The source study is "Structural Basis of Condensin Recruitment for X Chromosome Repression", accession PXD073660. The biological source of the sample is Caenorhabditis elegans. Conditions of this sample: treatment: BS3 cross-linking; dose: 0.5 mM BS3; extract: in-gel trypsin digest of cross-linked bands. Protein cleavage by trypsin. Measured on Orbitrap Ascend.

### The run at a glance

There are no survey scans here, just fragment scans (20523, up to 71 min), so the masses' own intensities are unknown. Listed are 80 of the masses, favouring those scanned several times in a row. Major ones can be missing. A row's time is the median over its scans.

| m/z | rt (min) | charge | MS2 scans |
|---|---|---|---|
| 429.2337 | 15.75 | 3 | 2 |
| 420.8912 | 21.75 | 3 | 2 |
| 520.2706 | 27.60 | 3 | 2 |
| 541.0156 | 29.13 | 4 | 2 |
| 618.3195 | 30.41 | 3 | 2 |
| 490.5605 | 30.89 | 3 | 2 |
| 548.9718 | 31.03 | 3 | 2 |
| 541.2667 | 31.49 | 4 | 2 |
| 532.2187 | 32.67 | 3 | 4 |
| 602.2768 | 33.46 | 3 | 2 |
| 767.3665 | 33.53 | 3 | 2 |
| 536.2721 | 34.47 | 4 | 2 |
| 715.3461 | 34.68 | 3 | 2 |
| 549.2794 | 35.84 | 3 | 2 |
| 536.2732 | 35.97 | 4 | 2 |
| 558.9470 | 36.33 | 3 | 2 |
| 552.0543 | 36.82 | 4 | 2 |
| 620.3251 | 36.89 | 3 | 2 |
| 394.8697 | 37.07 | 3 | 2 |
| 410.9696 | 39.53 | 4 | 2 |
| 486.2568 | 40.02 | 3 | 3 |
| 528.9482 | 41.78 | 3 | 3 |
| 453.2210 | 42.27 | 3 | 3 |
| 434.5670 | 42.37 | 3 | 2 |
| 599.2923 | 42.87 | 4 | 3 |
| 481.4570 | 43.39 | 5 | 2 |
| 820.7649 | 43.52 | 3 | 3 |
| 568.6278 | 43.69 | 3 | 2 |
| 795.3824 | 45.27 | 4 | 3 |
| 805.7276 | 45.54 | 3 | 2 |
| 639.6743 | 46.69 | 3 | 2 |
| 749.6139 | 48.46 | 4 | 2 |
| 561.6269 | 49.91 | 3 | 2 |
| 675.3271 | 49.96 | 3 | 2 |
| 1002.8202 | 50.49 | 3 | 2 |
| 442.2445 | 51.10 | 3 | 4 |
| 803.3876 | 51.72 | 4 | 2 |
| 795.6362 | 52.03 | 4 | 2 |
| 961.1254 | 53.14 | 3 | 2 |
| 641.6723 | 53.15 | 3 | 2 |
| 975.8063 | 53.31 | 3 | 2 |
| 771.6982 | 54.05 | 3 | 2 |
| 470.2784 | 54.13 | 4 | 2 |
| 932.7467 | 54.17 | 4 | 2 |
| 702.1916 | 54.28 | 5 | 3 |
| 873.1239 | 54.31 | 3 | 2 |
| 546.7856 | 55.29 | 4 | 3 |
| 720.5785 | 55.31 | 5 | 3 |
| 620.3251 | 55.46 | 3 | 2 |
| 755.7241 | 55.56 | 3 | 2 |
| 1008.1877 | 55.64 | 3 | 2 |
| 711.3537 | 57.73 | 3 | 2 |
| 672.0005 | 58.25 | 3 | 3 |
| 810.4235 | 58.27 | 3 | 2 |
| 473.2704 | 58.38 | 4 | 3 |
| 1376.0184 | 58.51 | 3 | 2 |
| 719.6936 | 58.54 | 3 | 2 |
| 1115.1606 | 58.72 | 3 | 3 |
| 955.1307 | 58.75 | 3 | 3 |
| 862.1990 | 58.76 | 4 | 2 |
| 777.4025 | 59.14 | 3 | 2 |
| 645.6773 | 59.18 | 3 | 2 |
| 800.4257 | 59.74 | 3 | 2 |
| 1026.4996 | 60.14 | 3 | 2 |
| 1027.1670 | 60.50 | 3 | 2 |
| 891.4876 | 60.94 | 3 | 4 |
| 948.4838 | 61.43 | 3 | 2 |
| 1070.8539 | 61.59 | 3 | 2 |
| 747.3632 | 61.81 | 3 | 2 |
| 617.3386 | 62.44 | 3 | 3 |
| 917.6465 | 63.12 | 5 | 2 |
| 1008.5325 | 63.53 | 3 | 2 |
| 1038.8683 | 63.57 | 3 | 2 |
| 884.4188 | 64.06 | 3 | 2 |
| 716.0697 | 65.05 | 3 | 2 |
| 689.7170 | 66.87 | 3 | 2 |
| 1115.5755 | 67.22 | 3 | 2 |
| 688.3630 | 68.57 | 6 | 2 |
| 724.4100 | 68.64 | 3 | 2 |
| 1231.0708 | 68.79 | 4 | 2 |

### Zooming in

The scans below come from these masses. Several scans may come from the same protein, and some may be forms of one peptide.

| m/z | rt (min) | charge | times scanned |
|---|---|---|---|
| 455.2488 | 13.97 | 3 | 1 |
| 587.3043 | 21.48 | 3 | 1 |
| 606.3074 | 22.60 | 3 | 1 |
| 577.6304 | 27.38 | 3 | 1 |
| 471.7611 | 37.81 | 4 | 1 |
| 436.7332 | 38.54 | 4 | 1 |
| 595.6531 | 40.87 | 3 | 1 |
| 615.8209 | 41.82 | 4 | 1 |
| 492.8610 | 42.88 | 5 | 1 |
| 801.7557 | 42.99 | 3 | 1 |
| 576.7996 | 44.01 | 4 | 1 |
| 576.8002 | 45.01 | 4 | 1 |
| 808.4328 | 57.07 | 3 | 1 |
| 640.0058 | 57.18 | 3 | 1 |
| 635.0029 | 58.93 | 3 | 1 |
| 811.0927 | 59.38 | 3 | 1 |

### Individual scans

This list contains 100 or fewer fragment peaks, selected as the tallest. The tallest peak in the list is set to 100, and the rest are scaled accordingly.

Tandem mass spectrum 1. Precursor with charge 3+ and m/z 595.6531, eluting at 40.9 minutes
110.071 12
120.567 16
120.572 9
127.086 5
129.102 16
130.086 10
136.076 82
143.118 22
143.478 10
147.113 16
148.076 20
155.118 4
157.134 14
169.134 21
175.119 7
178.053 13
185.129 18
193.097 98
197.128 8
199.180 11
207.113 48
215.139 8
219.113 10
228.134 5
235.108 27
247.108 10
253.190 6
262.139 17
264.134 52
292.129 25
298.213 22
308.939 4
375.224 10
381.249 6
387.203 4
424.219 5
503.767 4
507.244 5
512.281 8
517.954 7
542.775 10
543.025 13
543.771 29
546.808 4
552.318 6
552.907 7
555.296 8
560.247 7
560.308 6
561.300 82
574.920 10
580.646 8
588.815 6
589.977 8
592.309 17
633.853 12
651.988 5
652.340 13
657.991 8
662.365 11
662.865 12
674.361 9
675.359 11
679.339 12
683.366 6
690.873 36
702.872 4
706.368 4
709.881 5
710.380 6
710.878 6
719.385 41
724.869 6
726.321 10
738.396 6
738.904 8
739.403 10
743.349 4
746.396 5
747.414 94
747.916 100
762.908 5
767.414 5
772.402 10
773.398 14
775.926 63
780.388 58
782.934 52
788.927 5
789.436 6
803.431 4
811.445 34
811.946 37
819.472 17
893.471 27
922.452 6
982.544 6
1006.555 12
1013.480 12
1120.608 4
Plausible peptides:
1) [Carbamidomethyl]-YALNYQRPPLHIDK	toss-up
Source protein: Mitotic chromosome and X-chromosome-associated protein mix-1 (mix-1, Q09591), if the peptide is right
Peaks accounted for:
m/z 147.113: y1+
m/z 262.139: y2+
m/z 375.224: y3+
m/z 512.281: y4+
m/z 819.472: y7+
m/z 552.318: y9++
m/z 633.853: y10++
m/z 690.873: y11++
m/z 747.414: y12++
m/z 782.934: y13++
m/z 292.129: b2+
m/z 129.102: y1-H2O+
m/z 130.086: y1-NH3+
m/z 738.904: y12-NH3++
m/z 387.203: b3-H2O+
m/z 193.097: a1+
m/z 264.134: a2+
m/z 589.977: p-NH3+++
m/z 110.071: immonium H
m/z 136.076: immonium Y
m/z 739.403: y12-NH3++ isotope
m/z 747.916: y12++ isotope

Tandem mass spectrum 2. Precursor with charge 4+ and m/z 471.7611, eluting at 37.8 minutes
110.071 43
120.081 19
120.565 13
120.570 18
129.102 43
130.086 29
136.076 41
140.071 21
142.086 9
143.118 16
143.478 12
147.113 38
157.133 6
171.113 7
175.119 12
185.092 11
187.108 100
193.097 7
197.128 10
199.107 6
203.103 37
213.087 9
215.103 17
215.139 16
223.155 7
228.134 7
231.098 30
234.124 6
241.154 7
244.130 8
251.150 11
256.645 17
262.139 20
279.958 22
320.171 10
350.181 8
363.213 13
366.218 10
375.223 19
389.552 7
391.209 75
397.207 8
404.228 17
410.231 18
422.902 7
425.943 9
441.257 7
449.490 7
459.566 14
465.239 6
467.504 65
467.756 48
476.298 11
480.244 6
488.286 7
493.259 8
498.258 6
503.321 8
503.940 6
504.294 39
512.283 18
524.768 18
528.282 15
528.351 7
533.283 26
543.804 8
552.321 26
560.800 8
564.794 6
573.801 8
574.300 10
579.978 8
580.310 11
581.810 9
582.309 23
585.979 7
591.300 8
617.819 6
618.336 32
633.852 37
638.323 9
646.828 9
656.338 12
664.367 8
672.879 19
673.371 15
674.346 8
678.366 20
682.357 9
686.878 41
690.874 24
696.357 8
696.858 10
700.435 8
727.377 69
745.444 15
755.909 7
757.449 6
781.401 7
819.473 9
Plausible peptides:
1) RYALNYQRPPLHIDK	near certain
Source protein: Mitotic chromosome and X-chromosome-associated protein mix-1 (mix-1, Q09591)
Peaks accounted for:
m/z 147.113: y1+
m/z 262.139: y2+
m/z 375.223: y3+
m/z 512.283: y4+
m/z 256.645: y4++
m/z 819.473: y7+
m/z 488.286: y8++
m/z 552.321: y9++
m/z 633.852: y10++
m/z 422.902: y10+++
m/z 690.874: y11++
m/z 320.171: b2+
m/z 391.209: b3+
m/z 504.294: b4+
m/z 618.336: b5+
m/z 781.401: b6+
m/z 533.283: b8++
m/z 581.810: b9++
m/z 686.878: b11++
m/z 503.940: b12+++
m/z 579.978: b14+++
m/z 129.102: y1-H2O+
m/z 130.086: y1-NH3+
m/z 244.130: y2-H2O+
m/z 543.804: y9-NH3++
m/z 682.357: y11-NH3++
m/z 524.768: b8-NH3++
m/z 678.366: b11-NH3++
m/z 363.213: a3+
m/z 476.298: a4+
m/z 467.504: p-NH3++++
m/z 223.155: LH-CO internal
m/z 228.134: LN internal
m/z 251.150: LH internal
m/z 673.371: PPLHID internal
m/z 110.071: immonium H
m/z 136.076: immonium Y
m/z 467.756: p-NH3++++ isotope
m/z 580.310: b14+++ isotope

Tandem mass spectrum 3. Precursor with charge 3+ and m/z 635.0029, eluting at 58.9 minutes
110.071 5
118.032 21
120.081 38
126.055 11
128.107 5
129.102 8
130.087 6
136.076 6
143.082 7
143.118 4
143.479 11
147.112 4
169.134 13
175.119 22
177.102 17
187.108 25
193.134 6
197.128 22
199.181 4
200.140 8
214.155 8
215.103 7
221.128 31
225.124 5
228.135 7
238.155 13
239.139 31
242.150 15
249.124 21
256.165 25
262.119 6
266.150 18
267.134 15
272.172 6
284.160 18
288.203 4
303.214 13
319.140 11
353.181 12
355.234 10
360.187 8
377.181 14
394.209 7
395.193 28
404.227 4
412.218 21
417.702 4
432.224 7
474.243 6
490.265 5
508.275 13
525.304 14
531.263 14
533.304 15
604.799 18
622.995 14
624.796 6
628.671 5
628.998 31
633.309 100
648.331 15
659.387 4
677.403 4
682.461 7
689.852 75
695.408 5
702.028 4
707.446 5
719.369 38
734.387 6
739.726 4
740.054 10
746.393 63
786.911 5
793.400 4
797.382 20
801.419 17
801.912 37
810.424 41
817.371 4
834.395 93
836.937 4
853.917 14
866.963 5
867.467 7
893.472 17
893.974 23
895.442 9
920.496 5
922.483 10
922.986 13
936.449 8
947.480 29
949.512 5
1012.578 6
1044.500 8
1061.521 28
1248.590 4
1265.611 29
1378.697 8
Plausible peptides:
1) [Acetyl]-QLQLLGFNIDADTEKR	likely
Source protein: Mitotic chromosome and X-chromosome-associated protein mix-1 (mix-1, Q09591), if the peptide is right
Peaks accounted for:
m/z 175.119: y1+
m/z 303.214: y2+
m/z 533.304: y4+
m/z 648.331: y5+
m/z 719.369: y6+
m/z 360.187: y6++
m/z 834.395: y7+
m/z 417.702: y7++
m/z 947.480: y8+
m/z 474.243: y8++
m/z 1061.521: y9+
m/z 531.263: y9++
m/z 604.799: y10++
m/z 1265.611: y11+
m/z 633.309: y11++
m/z 1378.697: y12+
m/z 689.852: y12++
m/z 746.393: y13++
m/z 810.424: y14++
m/z 866.963: y15++
m/z 284.160: b2+
m/z 412.218: b3+
m/z 525.304: b4+
m/z 695.408: b6+
m/z 817.371: y7-NH3+
m/z 1044.500: y9-NH3+
m/z 1248.590: y11-NH3+
m/z 624.796: y11-NH3++
m/z 801.419: y14-H2O++
m/z 801.912: y14-NH3++
m/z 266.150: b2-H2O+
m/z 267.134: b2-NH3+
m/z 394.209: b3-H2O+
m/z 395.193: b3-NH3+
m/z 508.275: b4-NH3+
m/z 677.403: b6-H2O+
m/z 143.082: a1+
m/z 256.165: a2+
m/z 628.998: p-H2O+++
m/z 200.140: NI-CO internal
m/z 214.155: LQ-CO internal
m/z 228.135: NI internal
m/z 242.150: LQ internal
m/z 262.119: FN internal
m/z 319.140: GFN internal
m/z 355.234: LQL internal
m/z 432.224: LGFN internal
m/z 120.081: immonium F
m/z 867.467: y15++ isotope

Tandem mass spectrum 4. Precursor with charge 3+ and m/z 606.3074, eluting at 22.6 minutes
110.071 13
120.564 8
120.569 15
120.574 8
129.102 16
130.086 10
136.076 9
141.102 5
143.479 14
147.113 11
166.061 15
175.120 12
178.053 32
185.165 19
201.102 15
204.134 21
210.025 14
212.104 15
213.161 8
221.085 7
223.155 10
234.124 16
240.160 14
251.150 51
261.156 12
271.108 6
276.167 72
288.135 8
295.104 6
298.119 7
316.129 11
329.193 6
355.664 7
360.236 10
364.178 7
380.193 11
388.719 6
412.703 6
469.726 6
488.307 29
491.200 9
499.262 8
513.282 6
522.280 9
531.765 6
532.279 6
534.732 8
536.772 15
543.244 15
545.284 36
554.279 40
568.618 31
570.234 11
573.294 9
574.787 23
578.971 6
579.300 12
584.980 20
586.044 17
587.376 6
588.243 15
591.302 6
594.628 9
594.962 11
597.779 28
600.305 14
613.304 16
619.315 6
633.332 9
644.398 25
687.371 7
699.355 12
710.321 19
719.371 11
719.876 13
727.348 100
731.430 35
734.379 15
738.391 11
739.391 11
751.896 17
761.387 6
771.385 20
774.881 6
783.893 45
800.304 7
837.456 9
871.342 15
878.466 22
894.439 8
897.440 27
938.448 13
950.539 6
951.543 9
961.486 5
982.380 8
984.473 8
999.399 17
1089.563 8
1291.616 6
Plausible peptides:
1) LHESITK[Glutaryl]LKDM[Oxidation]DTR	long shot
Source protein: Mitotic chromosome and X-chromosome-associated protein mix-1 (mix-1, Q09591), if the peptide is right
Peaks accounted for:
m/z 175.120: y1+
m/z 276.167: y2+
m/z 894.439: y7+
m/z 619.315: y9++
m/z 719.371: y11++
m/z 783.893: y12++
m/z 568.618: y13+++
m/z 251.150: b2+
m/z 380.193: b3+
m/z 771.385: b12++
m/z 687.371: y11-CH4SO++
m/z 751.896: y12-CH4SO++
m/z 774.881: y12-H2O++
m/z 223.155: a2+
m/z 584.980: p-CH4SO+++
m/z 600.305: p-H2O+++
m/z 110.071: immonium H
m/z 719.876: y11++ isotope

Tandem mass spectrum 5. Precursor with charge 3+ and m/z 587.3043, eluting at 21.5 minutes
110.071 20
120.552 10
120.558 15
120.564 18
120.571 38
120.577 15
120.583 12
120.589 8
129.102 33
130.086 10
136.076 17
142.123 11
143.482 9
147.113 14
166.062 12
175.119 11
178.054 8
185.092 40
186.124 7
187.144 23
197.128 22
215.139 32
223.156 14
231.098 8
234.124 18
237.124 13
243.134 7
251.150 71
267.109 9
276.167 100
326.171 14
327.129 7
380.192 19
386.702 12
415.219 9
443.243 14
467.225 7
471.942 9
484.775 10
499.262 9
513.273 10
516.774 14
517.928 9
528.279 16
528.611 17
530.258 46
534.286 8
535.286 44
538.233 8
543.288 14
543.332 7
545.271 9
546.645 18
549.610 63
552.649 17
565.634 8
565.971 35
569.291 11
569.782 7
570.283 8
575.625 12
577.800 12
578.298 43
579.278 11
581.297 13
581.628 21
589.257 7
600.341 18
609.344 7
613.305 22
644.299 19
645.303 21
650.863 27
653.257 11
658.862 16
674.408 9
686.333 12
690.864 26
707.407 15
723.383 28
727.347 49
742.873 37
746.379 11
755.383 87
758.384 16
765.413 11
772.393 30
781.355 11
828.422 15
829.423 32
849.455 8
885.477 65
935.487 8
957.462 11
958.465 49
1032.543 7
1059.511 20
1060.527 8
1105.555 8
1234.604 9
Plausible peptides:
1) LHESITK[Carbamidomethyl]LKDM[Oxidation]DTR	likely
Source protein: Mitotic chromosome and X-chromosome-associated protein mix-1 (mix-1, Q09591), if the peptide is right
Peaks accounted for:
m/z 175.119: y1+
m/z 276.167: y2+
m/z 538.233: y4+
m/z 653.257: y5+
m/z 327.129: y5++
m/z 781.355: y6+
m/z 690.864: y11++
m/z 755.383: y12++
m/z 549.610: y13+++
m/z 251.150: b2+
m/z 380.192: b3+
m/z 467.225: b4+
m/z 742.873: b12++
m/z 589.257: y5-CH4SO+
m/z 658.862: y11-CH4SO++
m/z 723.383: y12-CH4SO++
m/z 746.379: y12-H2O++
m/z 849.455: b7-NH3+
m/z 223.156: a2+
m/z 565.971: p-CH4SO+++
m/z 581.297: p-H2O+++
m/z 581.628: p-NH3+++
m/z 110.071: immonium H

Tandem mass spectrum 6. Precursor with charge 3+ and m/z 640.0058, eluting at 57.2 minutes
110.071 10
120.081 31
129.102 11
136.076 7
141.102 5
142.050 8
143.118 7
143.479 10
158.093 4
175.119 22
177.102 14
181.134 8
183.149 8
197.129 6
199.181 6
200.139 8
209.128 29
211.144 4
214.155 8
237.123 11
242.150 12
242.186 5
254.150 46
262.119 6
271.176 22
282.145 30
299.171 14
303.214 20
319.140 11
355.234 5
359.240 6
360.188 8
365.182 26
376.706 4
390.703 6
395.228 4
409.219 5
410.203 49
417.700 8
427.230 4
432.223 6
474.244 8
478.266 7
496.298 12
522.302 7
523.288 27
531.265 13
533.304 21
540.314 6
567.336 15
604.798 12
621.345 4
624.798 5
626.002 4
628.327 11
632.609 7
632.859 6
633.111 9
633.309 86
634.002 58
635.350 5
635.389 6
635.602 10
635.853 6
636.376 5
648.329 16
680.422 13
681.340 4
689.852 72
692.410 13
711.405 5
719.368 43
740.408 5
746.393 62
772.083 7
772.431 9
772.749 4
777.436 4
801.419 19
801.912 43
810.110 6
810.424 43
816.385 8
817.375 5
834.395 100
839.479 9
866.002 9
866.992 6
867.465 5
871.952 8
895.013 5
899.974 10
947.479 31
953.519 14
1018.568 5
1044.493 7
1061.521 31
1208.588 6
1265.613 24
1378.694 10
Plausible peptides: no peptide assigned

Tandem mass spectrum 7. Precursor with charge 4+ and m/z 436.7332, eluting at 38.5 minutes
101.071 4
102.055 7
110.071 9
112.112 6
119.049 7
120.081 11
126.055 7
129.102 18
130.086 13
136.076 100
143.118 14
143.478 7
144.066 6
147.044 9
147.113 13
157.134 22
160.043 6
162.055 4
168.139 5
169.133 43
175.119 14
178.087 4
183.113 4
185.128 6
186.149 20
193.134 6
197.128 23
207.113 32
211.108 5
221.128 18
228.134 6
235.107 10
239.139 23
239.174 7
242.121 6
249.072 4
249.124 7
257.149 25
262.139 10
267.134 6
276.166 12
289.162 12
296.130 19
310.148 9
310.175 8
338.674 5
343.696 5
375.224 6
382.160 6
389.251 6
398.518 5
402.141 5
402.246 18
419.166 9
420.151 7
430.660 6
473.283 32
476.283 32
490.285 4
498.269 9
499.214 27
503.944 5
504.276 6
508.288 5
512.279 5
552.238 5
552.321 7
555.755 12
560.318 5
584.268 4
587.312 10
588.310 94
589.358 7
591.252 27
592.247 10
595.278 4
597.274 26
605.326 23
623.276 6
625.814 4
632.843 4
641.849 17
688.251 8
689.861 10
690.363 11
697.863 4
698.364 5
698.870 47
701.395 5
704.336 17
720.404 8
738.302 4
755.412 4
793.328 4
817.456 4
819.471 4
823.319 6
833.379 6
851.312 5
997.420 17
Plausible peptides:
1) YALNYQRPP[Oxidation]LHIDK	toss-up
2) YALNYQRP[Oxidation]PLHIDK	long shot
3) YALNYQRPPLH[Oxidation]IDK	long shot
The fragments leave the site open.
Source protein: Mitotic chromosome and X-chromosome-associated protein mix-1 (mix-1, Q09591), if the peptide is right
Peaks accounted for under the best match:
m/z 147.113: y1+
m/z 262.139: y2+
m/z 375.224: y3+
m/z 512.279: y4+
m/z 560.318: y9++
m/z 641.849: y10++
m/z 698.870: y11++
m/z 755.412: y12++
m/z 503.944: y12+++
m/z 235.107: b2+
m/z 129.102: y1-H2O+
m/z 130.086: y1-NH3+
m/z 720.404: y6-H2O+
m/z 817.456: y7-H2O+
m/z 632.843: y10-H2O++
m/z 689.861: y11-H2O++
m/z 690.363: y11-NH3++
m/z 207.113: a2+
m/z 101.071: immonium Q
m/z 110.071: immonium H
m/z 136.076: immonium Y
m/z 504.276: y12+++ isotope

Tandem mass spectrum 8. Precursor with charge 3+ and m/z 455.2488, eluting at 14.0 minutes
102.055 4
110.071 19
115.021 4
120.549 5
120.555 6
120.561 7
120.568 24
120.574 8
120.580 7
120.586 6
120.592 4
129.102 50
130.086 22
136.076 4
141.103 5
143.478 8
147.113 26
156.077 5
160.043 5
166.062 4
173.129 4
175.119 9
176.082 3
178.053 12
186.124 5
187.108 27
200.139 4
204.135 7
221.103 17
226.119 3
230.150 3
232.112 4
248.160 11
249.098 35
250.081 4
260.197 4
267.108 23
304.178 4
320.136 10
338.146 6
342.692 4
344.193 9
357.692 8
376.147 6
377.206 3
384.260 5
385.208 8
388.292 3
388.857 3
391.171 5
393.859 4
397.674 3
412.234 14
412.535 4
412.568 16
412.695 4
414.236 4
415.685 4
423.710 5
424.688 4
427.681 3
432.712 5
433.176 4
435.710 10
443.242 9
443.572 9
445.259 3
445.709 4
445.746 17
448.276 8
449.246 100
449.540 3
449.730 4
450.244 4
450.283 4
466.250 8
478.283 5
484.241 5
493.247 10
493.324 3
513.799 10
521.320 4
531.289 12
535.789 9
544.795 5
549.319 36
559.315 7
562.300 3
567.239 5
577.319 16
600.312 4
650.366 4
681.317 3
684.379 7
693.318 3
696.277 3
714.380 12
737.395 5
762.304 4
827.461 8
Plausible peptides:
1) EHAAKLHESITK	near certain
Source protein: Mitotic chromosome and X-chromosome-associated protein mix-1 (mix-1, Q09591)
Peaks accounted for:
m/z 147.113: y1+
m/z 248.160: y2+
m/z 448.276: y4+
m/z 577.319: y5+
m/z 714.380: y6+
m/z 357.692: y6++
m/z 827.461: y7+
m/z 414.236: y7++
m/z 478.283: y8++
m/z 513.799: y9++
m/z 549.319: y10++
m/z 412.234: y11+++
m/z 267.108: b2+
m/z 338.146: b3+
m/z 650.366: b6+
m/z 129.102: y1-H2O+
m/z 130.086: y1-NH3+
m/z 230.150: y2-H2O+
m/z 249.098: b2-H2O+
m/z 320.136: b3-H2O+
m/z 391.171: b4-H2O+
m/z 385.208: b7-H2O++
m/z 449.730: b8-H2O++
m/z 493.247: b9-H2O++
m/z 600.312: b11-H2O++
m/z 102.055: a1+
m/z 449.246: p-H2O+++
m/z 200.139: AK internal
m/z 384.260: AAKL internal
m/z 450.283: AKLH internal
m/z 110.071: immonium H
m/z 412.568: y11+++ isotope

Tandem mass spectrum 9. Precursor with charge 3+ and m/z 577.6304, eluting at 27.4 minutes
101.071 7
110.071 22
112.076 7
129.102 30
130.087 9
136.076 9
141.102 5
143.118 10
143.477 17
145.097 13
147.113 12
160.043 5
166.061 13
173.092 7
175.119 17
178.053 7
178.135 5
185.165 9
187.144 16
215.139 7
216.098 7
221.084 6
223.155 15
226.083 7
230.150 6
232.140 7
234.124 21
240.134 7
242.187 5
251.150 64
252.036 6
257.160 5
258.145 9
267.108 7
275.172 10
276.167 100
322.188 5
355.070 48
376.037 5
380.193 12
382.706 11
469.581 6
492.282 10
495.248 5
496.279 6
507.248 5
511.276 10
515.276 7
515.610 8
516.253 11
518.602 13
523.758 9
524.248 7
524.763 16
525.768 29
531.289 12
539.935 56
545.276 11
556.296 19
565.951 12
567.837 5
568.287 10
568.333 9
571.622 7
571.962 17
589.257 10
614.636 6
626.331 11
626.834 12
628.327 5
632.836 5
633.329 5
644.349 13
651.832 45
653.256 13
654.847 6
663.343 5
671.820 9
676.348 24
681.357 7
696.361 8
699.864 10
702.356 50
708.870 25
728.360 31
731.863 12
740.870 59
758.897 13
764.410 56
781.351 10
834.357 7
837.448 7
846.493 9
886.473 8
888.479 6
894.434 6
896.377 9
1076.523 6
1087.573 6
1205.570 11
Plausible peptides:
1) LHESITK[Formyl]LKDM[Oxidation]DTR	very likely
Source protein: Mitotic chromosome and X-chromosome-associated protein mix-1 (mix-1, Q09591)
Peaks accounted for:
m/z 175.119: y1+
m/z 276.167: y2+
m/z 653.256: y5+
m/z 781.351: y6+
m/z 894.434: y7+
m/z 525.768: y8++
m/z 632.836: y10++
m/z 676.348: y11++
m/z 740.870: y12++
m/z 539.935: y13+++
m/z 251.150: b2+
m/z 380.193: b3+
m/z 681.357: b6+
m/z 837.448: b7+
m/z 728.360: b12++
m/z 589.257: y5-CH4SO+
m/z 1087.573: y9-CH4SO+
m/z 644.349: y11-CH4SO++
m/z 708.870: y12-CH4SO++
m/z 731.863: y12-H2O++
m/z 663.343: b6-H2O+
m/z 223.155: a2+
m/z 556.296: p-CH4SO+++
m/z 571.622: p-H2O+++
m/z 110.071: immonium H

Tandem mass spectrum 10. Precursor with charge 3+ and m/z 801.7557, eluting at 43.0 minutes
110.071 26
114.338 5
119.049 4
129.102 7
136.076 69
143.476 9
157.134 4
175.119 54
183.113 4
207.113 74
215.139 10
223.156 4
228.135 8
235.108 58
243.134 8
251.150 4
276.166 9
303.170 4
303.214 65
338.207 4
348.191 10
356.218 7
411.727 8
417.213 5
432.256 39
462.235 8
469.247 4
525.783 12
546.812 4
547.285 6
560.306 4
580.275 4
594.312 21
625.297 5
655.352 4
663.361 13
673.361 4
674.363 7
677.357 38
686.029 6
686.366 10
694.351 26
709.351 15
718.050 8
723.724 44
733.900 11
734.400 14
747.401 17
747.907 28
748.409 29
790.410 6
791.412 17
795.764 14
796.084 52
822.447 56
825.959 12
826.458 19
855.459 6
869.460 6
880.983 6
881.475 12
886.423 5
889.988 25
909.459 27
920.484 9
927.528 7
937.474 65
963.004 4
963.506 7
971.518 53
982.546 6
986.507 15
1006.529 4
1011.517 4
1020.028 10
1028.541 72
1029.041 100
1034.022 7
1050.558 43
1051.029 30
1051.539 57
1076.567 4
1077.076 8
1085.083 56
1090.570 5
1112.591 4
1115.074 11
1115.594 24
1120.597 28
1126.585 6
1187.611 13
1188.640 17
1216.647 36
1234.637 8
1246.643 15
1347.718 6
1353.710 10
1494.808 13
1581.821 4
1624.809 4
Plausible peptides:
1) YALNYQRPPLHIDKFDEKR	near certain
Source protein: Mitotic chromosome and X-chromosome-associated protein mix-1 (mix-1, Q09591)
Peaks accounted for:
m/z 175.119: y1+
m/z 303.214: y2+
m/z 432.256: y3+
m/z 547.285: y4+
m/z 694.351: y5+
m/z 822.447: y6+
m/z 411.727: y6++
m/z 937.474: y7+
m/z 1050.558: y8+
m/z 525.783: y8++
m/z 1187.611: y9+
m/z 594.312: y9++
m/z 1494.808: y12+
m/z 747.907: y12++
m/z 825.959: y13++
m/z 889.988: y14++
m/z 971.518: y15++
m/z 1028.541: y16++
m/z 686.029: y16+++
m/z 1085.083: y17++
m/z 723.724: y17+++
m/z 1120.597: y18++
m/z 747.401: y18+++
m/z 235.108: b2+
m/z 348.191: b3+
m/z 462.235: b4+
m/z 625.297: b5+
m/z 909.459: b7+
m/z 1216.647: b10+
m/z 1353.710: b11+
m/z 677.357: b11++
m/z 733.900: b12++
m/z 1581.821: b13+
m/z 791.412: b13++
m/z 855.459: b14++
m/z 986.507: b16++
m/z 1051.029: b17++
m/z 1115.074: b18++
m/z 880.983: y14-H2O++
m/z 881.475: y14-NH3++
m/z 963.004: y15-NH3++
m/z 1020.028: y16-NH3++
m/z 1076.567: y17-NH3++
m/z 920.484: b15-NH3++
m/z 207.113: a2+
m/z 796.084: p-NH3+++
m/z 223.156: LH-CO internal
m/z 228.135: LN internal
m/z 251.150: LH internal
m/z 110.071: immonium H
m/z 136.076: immonium Y
m/z 686.366: y16+++ isotope
m/z 734.400: b12++ isotope
m/z 748.409: y12++ isotope
m/z 826.458: y13++ isotope
m/z 963.506: y15-NH3++ isotope
m/z 1029.041: y16++ isotope
m/z 1051.539: b17++ isotope
m/z 1077.076: y17-NH3++ isotope

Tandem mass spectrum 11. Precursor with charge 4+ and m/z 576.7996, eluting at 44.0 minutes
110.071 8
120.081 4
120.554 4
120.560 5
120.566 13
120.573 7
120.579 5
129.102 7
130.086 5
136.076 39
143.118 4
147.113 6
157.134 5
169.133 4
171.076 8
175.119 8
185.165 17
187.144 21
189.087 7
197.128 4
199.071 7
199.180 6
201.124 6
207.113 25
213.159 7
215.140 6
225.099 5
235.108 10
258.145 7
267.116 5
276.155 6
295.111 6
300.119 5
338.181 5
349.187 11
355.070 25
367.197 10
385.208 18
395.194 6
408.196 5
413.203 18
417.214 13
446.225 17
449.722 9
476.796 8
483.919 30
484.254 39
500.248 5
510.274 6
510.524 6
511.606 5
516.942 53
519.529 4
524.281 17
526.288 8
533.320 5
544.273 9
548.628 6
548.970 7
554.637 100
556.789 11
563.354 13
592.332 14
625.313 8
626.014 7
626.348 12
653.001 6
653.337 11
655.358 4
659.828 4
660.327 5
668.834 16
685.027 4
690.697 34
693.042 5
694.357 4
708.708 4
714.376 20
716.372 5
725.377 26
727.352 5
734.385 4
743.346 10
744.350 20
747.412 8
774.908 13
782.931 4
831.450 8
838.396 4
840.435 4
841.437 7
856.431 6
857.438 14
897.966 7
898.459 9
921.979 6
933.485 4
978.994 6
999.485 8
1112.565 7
Plausible peptides:
1) YALNYQRPPLHIDK[Carbamidomethyl]FDEK	long shot
2) YALNYQRPPLHID[Carbamidomethyl]KFDEK	long shot
3) YALNYQRPPLHIDKFD[Carbamidomethyl]EK	long shot
The fragments leave the site open.
Source protein: Mitotic chromosome and X-chromosome-associated protein mix-1 (mix-1, Q09591), if the peptide is right
Peaks accounted for under the best match:
m/z 147.113: y1+
m/z 276.155: y2+
m/z 838.396: y6+
m/z 921.979: y14++
m/z 978.994: y15++
m/z 653.001: y15+++
m/z 690.697: y16+++
m/z 714.376: y17+++
m/z 235.108: b2+
m/z 129.102: y1-H2O+
m/z 130.086: y1-NH3+
m/z 258.145: y2-H2O+
m/z 831.450: y13-H2O++
m/z 446.225: b7-H2O++
m/z 207.113: a2+
m/z 110.071: immonium H
m/z 120.081: immonium F
m/z 136.076: immonium Y
m/z 653.337: y15+++ isotope

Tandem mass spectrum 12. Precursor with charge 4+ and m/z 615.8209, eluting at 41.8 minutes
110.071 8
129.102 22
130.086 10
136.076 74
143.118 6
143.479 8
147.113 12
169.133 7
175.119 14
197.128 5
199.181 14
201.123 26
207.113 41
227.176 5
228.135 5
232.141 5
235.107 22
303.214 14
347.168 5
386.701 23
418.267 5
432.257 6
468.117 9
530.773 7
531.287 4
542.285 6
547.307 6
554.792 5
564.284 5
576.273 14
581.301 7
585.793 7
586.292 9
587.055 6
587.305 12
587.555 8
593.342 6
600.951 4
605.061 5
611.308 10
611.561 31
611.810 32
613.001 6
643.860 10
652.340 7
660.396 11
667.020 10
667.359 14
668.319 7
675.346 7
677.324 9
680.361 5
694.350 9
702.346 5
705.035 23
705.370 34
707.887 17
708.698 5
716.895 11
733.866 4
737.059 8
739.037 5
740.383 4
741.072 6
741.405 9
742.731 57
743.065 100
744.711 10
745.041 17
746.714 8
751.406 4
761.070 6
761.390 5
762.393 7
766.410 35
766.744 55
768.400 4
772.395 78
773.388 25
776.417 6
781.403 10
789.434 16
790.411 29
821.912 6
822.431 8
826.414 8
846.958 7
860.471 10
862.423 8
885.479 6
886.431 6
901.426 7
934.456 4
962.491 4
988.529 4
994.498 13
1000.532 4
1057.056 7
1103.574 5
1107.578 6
Plausible peptides:
1) YALNYQRPPLHIDK[Carbamidomethyl]FDEKR	long shot
2) YALNYQRPPLHID[Carbamidomethyl]KFDEKR	long shot
The fragments leave the site open.
Source protein: Mitotic chromosome and X-chromosome-associated protein mix-1 (mix-1, Q09591), if the peptide is right
Peaks accounted for under the best match:
m/z 175.119: y1+
m/z 303.214: y2+
m/z 432.257: y3+
m/z 694.350: y5+
m/z 994.498: y7+
m/z 1107.578: y8+
m/z 776.417: y12++
m/z 667.020: y15+++
m/z 1057.056: y16++
m/z 705.035: y16+++
m/z 742.731: y17+++
m/z 766.410: y18+++
m/z 235.107: b2+
m/z 677.324: y5-NH3+
m/z 207.113: a2+
m/z 110.071: immonium H
m/z 136.076: immonium Y
m/z 667.359: y15+++ isotope
m/z 705.370: y16+++ isotope
m/z 743.065: y17+++ isotope
m/z 766.744: y18+++ isotope

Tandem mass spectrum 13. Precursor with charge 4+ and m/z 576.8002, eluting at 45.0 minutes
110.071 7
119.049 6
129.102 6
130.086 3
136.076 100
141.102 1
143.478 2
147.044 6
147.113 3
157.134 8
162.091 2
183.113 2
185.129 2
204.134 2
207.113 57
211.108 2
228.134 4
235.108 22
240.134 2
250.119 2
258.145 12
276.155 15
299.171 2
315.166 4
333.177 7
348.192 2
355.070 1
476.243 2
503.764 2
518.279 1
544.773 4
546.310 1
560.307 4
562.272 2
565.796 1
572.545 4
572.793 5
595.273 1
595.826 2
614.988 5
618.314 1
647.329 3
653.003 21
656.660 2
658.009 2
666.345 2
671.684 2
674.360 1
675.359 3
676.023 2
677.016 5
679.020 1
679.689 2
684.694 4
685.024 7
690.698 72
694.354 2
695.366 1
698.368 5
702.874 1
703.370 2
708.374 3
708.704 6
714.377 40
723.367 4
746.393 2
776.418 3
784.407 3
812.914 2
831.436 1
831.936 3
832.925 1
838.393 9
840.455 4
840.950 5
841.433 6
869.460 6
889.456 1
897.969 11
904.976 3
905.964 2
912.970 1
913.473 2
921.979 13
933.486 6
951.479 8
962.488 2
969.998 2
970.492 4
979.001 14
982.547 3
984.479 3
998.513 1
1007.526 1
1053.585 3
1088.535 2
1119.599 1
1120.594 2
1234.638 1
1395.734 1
Relative to scan 10, the neutral mass is about 99.07 Da lighter. The peaks in common include that scan's b2+ and b3+. Shifted by that mass, divided by the ion's charge: that scan's y5+ to 595.273 (y4+ here), y6+ to 723.367 (y5+ here), y7+ to 838.393 (y6+ here), y8+ to 951.479 (y7+ here), y8++ to 476.243 (y7++ here).
Plausible peptides:
1) YALNYQRPPLHIDKFD[Carbamidomethyl]EK	toss-up
2) YALNYQRPPLHIDKFDE[Carbamidomethyl]K	long shot
3) YALNYQRPPLHIDK[Carbamidomethyl]FDEK	long shot
The fragments leave the site open.
Source protein: Mitotic chromosome and X-chromosome-associated protein mix-1 (mix-1, Q09591), if the peptide is right
Peaks accounted for under the best match:
m/z 147.113: y1+
m/z 276.155: y2+
m/z 595.273: y4+
m/z 723.367: y5+
m/z 838.393: y6+
m/z 951.479: y7+
m/z 476.243: y7++
m/z 1088.535: y8+
m/z 544.773: y8++
m/z 1395.734: y11+
m/z 698.368: y11++
m/z 776.418: y12++
m/z 840.455: y13++
m/z 921.979: y14++
m/z 614.988: y14+++
m/z 979.001: y15++
m/z 653.003: y15+++
m/z 690.698: y16+++
m/z 518.279: y16++++
m/z 714.377: y17+++
m/z 235.108: b2+
m/z 348.192: b3+
m/z 503.764: b8++
m/z 677.016: b16+++
m/z 129.102: y1-H2O+
m/z 130.086: y1-NH3+
m/z 258.145: y2-H2O+
m/z 831.436: y13-H2O++
m/z 831.936: y13-NH3++
m/z 912.970: y14-H2O++
m/z 913.473: y14-NH3++
m/z 969.998: y15-H2O++
m/z 970.492: y15-NH3++
m/z 207.113: a2+
m/z 572.545: p-NH3++++
m/z 157.134: AL-CO internal
m/z 185.129: AL internal
m/z 228.134: LN internal
m/z 299.171: ALN internal
m/z 562.272: NYQR internal
m/z 110.071: immonium H
m/z 136.076: immonium Y
m/z 572.793: p-NH3++++ isotope
m/z 840.950: y13++ isotope

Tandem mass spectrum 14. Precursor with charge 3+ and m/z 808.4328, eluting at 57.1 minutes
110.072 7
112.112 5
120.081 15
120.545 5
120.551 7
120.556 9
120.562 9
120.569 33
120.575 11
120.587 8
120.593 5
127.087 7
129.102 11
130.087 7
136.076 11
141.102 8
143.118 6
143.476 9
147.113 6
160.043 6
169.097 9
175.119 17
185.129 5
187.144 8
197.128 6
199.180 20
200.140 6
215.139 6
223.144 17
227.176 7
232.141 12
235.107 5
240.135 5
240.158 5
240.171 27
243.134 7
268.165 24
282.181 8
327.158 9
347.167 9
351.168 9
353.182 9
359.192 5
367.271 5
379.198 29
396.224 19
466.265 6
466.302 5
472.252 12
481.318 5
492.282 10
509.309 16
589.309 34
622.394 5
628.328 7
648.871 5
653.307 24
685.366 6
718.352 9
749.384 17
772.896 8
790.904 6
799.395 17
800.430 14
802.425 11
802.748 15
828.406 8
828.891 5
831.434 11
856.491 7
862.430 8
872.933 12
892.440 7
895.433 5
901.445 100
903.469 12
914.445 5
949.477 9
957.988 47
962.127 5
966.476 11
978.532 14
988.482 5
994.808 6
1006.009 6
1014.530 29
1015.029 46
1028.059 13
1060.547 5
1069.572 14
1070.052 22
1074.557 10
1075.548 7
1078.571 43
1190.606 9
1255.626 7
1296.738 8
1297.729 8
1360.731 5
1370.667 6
Plausible peptides:
1) [Delta:H(2)C(2)]-QLQLLGFNIDADTEKREHAAK	very likely
Source protein: Mitotic chromosome and X-chromosome-associated protein mix-1 (mix-1, Q09591)
Peaks accounted for:
m/z 147.113: y1+
m/z 1069.572: y9+
m/z 1255.626: y11+
m/z 628.328: y11++
m/z 1370.667: y12+
m/z 799.395: y14++
m/z 872.933: y15++
m/z 901.445: y16++
m/z 957.988: y17++
m/z 1014.530: y18++
m/z 1078.571: y19++
m/z 268.165: b2+
m/z 396.224: b3+
m/z 509.309: b4+
m/z 622.394: b5+
m/z 129.102: y1-H2O+
m/z 130.087: y1-NH3+
m/z 200.140: y2-H2O+
m/z 892.440: y16-H2O++
m/z 949.477: y17-NH3++
m/z 1006.009: y18-NH3++
m/z 1070.052: y19-NH3++
m/z 379.198: b3-NH3+
m/z 492.282: b4-NH3+
m/z 127.087: a1+
m/z 240.171: a2+
m/z 802.425: p-H2O+++
m/z 802.748: p-NH3+++
m/z 199.180: LL-CO internal
m/z 227.176: LL internal
m/z 359.192: TEK internal
m/z 110.072: immonium H
m/z 120.081: immonium F
m/z 1015.029: y18++ isotope

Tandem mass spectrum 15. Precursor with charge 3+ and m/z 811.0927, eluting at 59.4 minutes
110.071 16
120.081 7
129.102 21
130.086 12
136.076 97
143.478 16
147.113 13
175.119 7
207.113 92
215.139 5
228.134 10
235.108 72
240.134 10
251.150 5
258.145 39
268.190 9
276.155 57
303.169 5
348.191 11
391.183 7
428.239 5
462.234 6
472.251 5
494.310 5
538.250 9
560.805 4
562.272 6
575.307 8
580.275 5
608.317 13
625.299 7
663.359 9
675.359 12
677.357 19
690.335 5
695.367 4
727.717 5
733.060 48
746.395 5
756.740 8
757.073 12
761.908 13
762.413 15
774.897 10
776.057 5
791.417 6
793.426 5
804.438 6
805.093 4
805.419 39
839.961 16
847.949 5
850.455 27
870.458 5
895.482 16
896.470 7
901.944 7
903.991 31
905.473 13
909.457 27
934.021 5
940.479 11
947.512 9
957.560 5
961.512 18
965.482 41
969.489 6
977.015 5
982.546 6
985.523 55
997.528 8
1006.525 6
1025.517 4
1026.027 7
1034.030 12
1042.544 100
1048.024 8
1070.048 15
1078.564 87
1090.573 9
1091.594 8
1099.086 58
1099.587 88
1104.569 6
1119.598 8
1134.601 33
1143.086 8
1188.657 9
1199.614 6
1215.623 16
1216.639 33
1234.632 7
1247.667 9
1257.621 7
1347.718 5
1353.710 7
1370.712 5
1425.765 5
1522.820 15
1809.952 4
Relative to scan 10, this peptide measures about 28.01 Da heavier. The peaks in common include scan 10's b4+, b5+, b7+, b10+, b11+, b11++, b13++ and y1+. Moved by the same mass, divided by the ion's charge: scan 10's y6+ to 850.455, y7+ to 965.482, y8+ to 1078.564, y9+ to 1215.623, y9++ to 608.317.
Plausible peptides:
1) YALNYQRPPLHIDKFDEK[Formyl]R	toss-up
2) YALNYQRPPLHIDK[Formyl]FDEKR	long shot
The fragments leave the site open.
Source protein: Mitotic chromosome and X-chromosome-associated protein mix-1 (mix-1, Q09591)
Peaks accounted for under the best match:
m/z 175.119: y1+
m/z 850.455: y6+
m/z 965.482: y7+
m/z 1078.564: y8+
m/z 1215.623: y9+
m/z 608.317: y9++
m/z 1425.765: y11+
m/z 1522.820: y12+
m/z 761.908: y12++
m/z 839.961: y13++
m/z 903.991: y14++
m/z 985.523: y15++
m/z 1042.544: y16++
m/z 695.367: y16+++
m/z 1099.086: y17++
m/z 733.060: y17+++
m/z 1134.601: y18++
m/z 756.740: y18+++
m/z 235.108: b2+
m/z 348.191: b3+
m/z 462.234: b4+
m/z 625.299: b5+
m/z 909.457: b7+
m/z 1006.525: b8+
m/z 1216.639: b10+
m/z 1353.710: b11+
m/z 677.357: b11++
m/z 791.417: b13++
m/z 895.482: y14-NH3++
m/z 977.015: y15-NH3++
m/z 1034.030: y16-NH3++
m/z 1090.573: y17-NH3++
m/z 1199.614: b10-NH3+
m/z 207.113: a2+
m/z 1188.657: a10+
m/z 805.093: p-H2O+++
m/z 805.419: p-NH3+++
m/z 228.134: LN internal
m/z 251.150: LH internal
m/z 110.071: immonium H
m/z 120.081: immonium F
m/z 136.076: immonium Y
m/z 757.073: y18+++ isotope
m/z 762.413: y12++ isotope
m/z 1099.587: y17++ isotope

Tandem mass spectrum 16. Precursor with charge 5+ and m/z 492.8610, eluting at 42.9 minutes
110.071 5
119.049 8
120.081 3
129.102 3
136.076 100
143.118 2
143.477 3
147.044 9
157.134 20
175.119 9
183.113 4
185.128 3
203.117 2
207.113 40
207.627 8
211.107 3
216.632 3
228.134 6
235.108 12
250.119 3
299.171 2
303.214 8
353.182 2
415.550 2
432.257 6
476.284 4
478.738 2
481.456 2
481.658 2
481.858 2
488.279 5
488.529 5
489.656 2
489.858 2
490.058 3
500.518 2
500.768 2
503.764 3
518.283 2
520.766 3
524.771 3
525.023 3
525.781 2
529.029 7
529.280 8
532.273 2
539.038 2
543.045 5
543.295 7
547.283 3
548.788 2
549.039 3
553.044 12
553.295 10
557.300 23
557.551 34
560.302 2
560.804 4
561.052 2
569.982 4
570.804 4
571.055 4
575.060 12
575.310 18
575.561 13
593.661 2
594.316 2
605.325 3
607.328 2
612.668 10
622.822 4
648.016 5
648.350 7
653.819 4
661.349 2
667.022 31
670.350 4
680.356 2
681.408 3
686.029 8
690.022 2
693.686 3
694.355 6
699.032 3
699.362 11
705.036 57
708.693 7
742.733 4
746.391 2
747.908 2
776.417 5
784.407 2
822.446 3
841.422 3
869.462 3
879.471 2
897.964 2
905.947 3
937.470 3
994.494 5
Against scan 10, this peptide measures about 57.02 Da heavier. Shared peaks include scan 10's y1+, y2+, y3+, y4+, y5+, y6+, y7+ and y8++. Moved by the same mass, divided by the ion's charge: that scan's y9++ to 622.822, y12++ to 776.417, y16+++ to 705.036, y17+++ to 742.733.
Plausible peptides:
1) YALNYQRPPLH[Carbamidomethyl]IDKFDEKR	toss-up
2) YALNYQRPPLHIDK[Carbamidomethyl]FDEKR	long shot
3) YALNYQRPPLHID[Carbamidomethyl]KFDEKR	long shot
The fragments leave the site open.
Source protein: Mitotic chromosome and X-chromosome-associated protein mix-1 (mix-1, Q09591), if the peptide is right
Peaks accounted for under the best match:
m/z 175.119: y1+
m/z 303.214: y2+
m/z 432.257: y3+
m/z 216.632: y3++
m/z 547.283: y4+
m/z 694.355: y5+
m/z 822.446: y6+
m/z 937.470: y7+
m/z 525.781: y8++
m/z 622.822: y9++
m/z 415.550: y9+++
m/z 776.417: y12++
m/z 569.982: y13+++
m/z 612.668: y14+++
m/z 667.022: y15+++
m/z 705.036: y16+++
m/z 742.733: y17+++
m/z 235.108: b2+
m/z 503.764: b8++
m/z 207.627: y3-H2O++
m/z 207.113: a2+
m/z 157.134: AL-CO internal
m/z 185.128: AL internal
m/z 228.134: LN internal
m/z 299.171: ALN internal
m/z 110.071: immonium H
m/z 120.081: immonium F
m/z 136.076: immonium Y

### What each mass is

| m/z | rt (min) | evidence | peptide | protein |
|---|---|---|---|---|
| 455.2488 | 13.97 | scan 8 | EHAAKLHESITK | mix-1 |
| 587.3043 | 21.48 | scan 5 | LHESITK[Carbamidomethyl]LKDM[Oxidation]DTR (uncertain) | mix-1, if the peptide is right |
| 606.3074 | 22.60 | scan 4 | LHESITK[Glutaryl]LKDM[Oxidation]DTR (only a guess) | mix-1, if the peptide is right |
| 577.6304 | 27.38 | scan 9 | LHESITK[Formyl]LKDM[Oxidation]DTR | mix-1 |
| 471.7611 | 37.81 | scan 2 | RYALNYQRPPLHIDK | mix-1 |
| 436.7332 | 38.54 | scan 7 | YALNYQRPP[Oxidation]LHIDK (only a guess) | mix-1, if the peptide is right |
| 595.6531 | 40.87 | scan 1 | [Carbamidomethyl]-YALNYQRPPLHIDK (uncertain) | mix-1, if the peptide is right |
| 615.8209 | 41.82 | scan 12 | YALNYQRPPLHIDK[Carbamidomethyl]FDEKR (only a guess) | mix-1, if the peptide is right |
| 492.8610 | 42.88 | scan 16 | YALNYQRPPLH[Carbamidomethyl]IDKFDEKR (uncertain) | mix-1, if the peptide is right |
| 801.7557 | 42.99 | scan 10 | YALNYQRPPLHIDKFDEKR | mix-1 |
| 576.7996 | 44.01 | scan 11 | YALNYQRPPLHIDK[Carbamidomethyl]FDEK (only a guess) | mix-1, if the peptide is right |
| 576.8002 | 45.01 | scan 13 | YALNYQRPPLHIDKFD[Carbamidomethyl]EK (uncertain) | mix-1, if the peptide is right |
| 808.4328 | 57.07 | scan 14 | [Delta:H(2)C(2)]-QLQLLGFNIDADTEKREHAAK | mix-1 |
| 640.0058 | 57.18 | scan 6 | unlabelled | - |
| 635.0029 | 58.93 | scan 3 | [Acetyl]-QLQLLGFNIDADTEKR (uncertain) | mix-1, if the peptide is right |
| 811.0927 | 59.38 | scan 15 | YALNYQRPPLHIDKFDEK[Formyl]R (site uncertain) | mix-1 |

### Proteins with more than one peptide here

- Scans 2, 8, 9, 10, 14 and 15: 5 peptides of Mitotic chromosome and X-chromosome-associated protein mix-1 (mix-1, Q09591). These scans cover residues 463-497 and 506-525 of its 1244 residues. Scans 1, 3, 4, 5, 7, 11, 12, 13 and 16 may belong here too.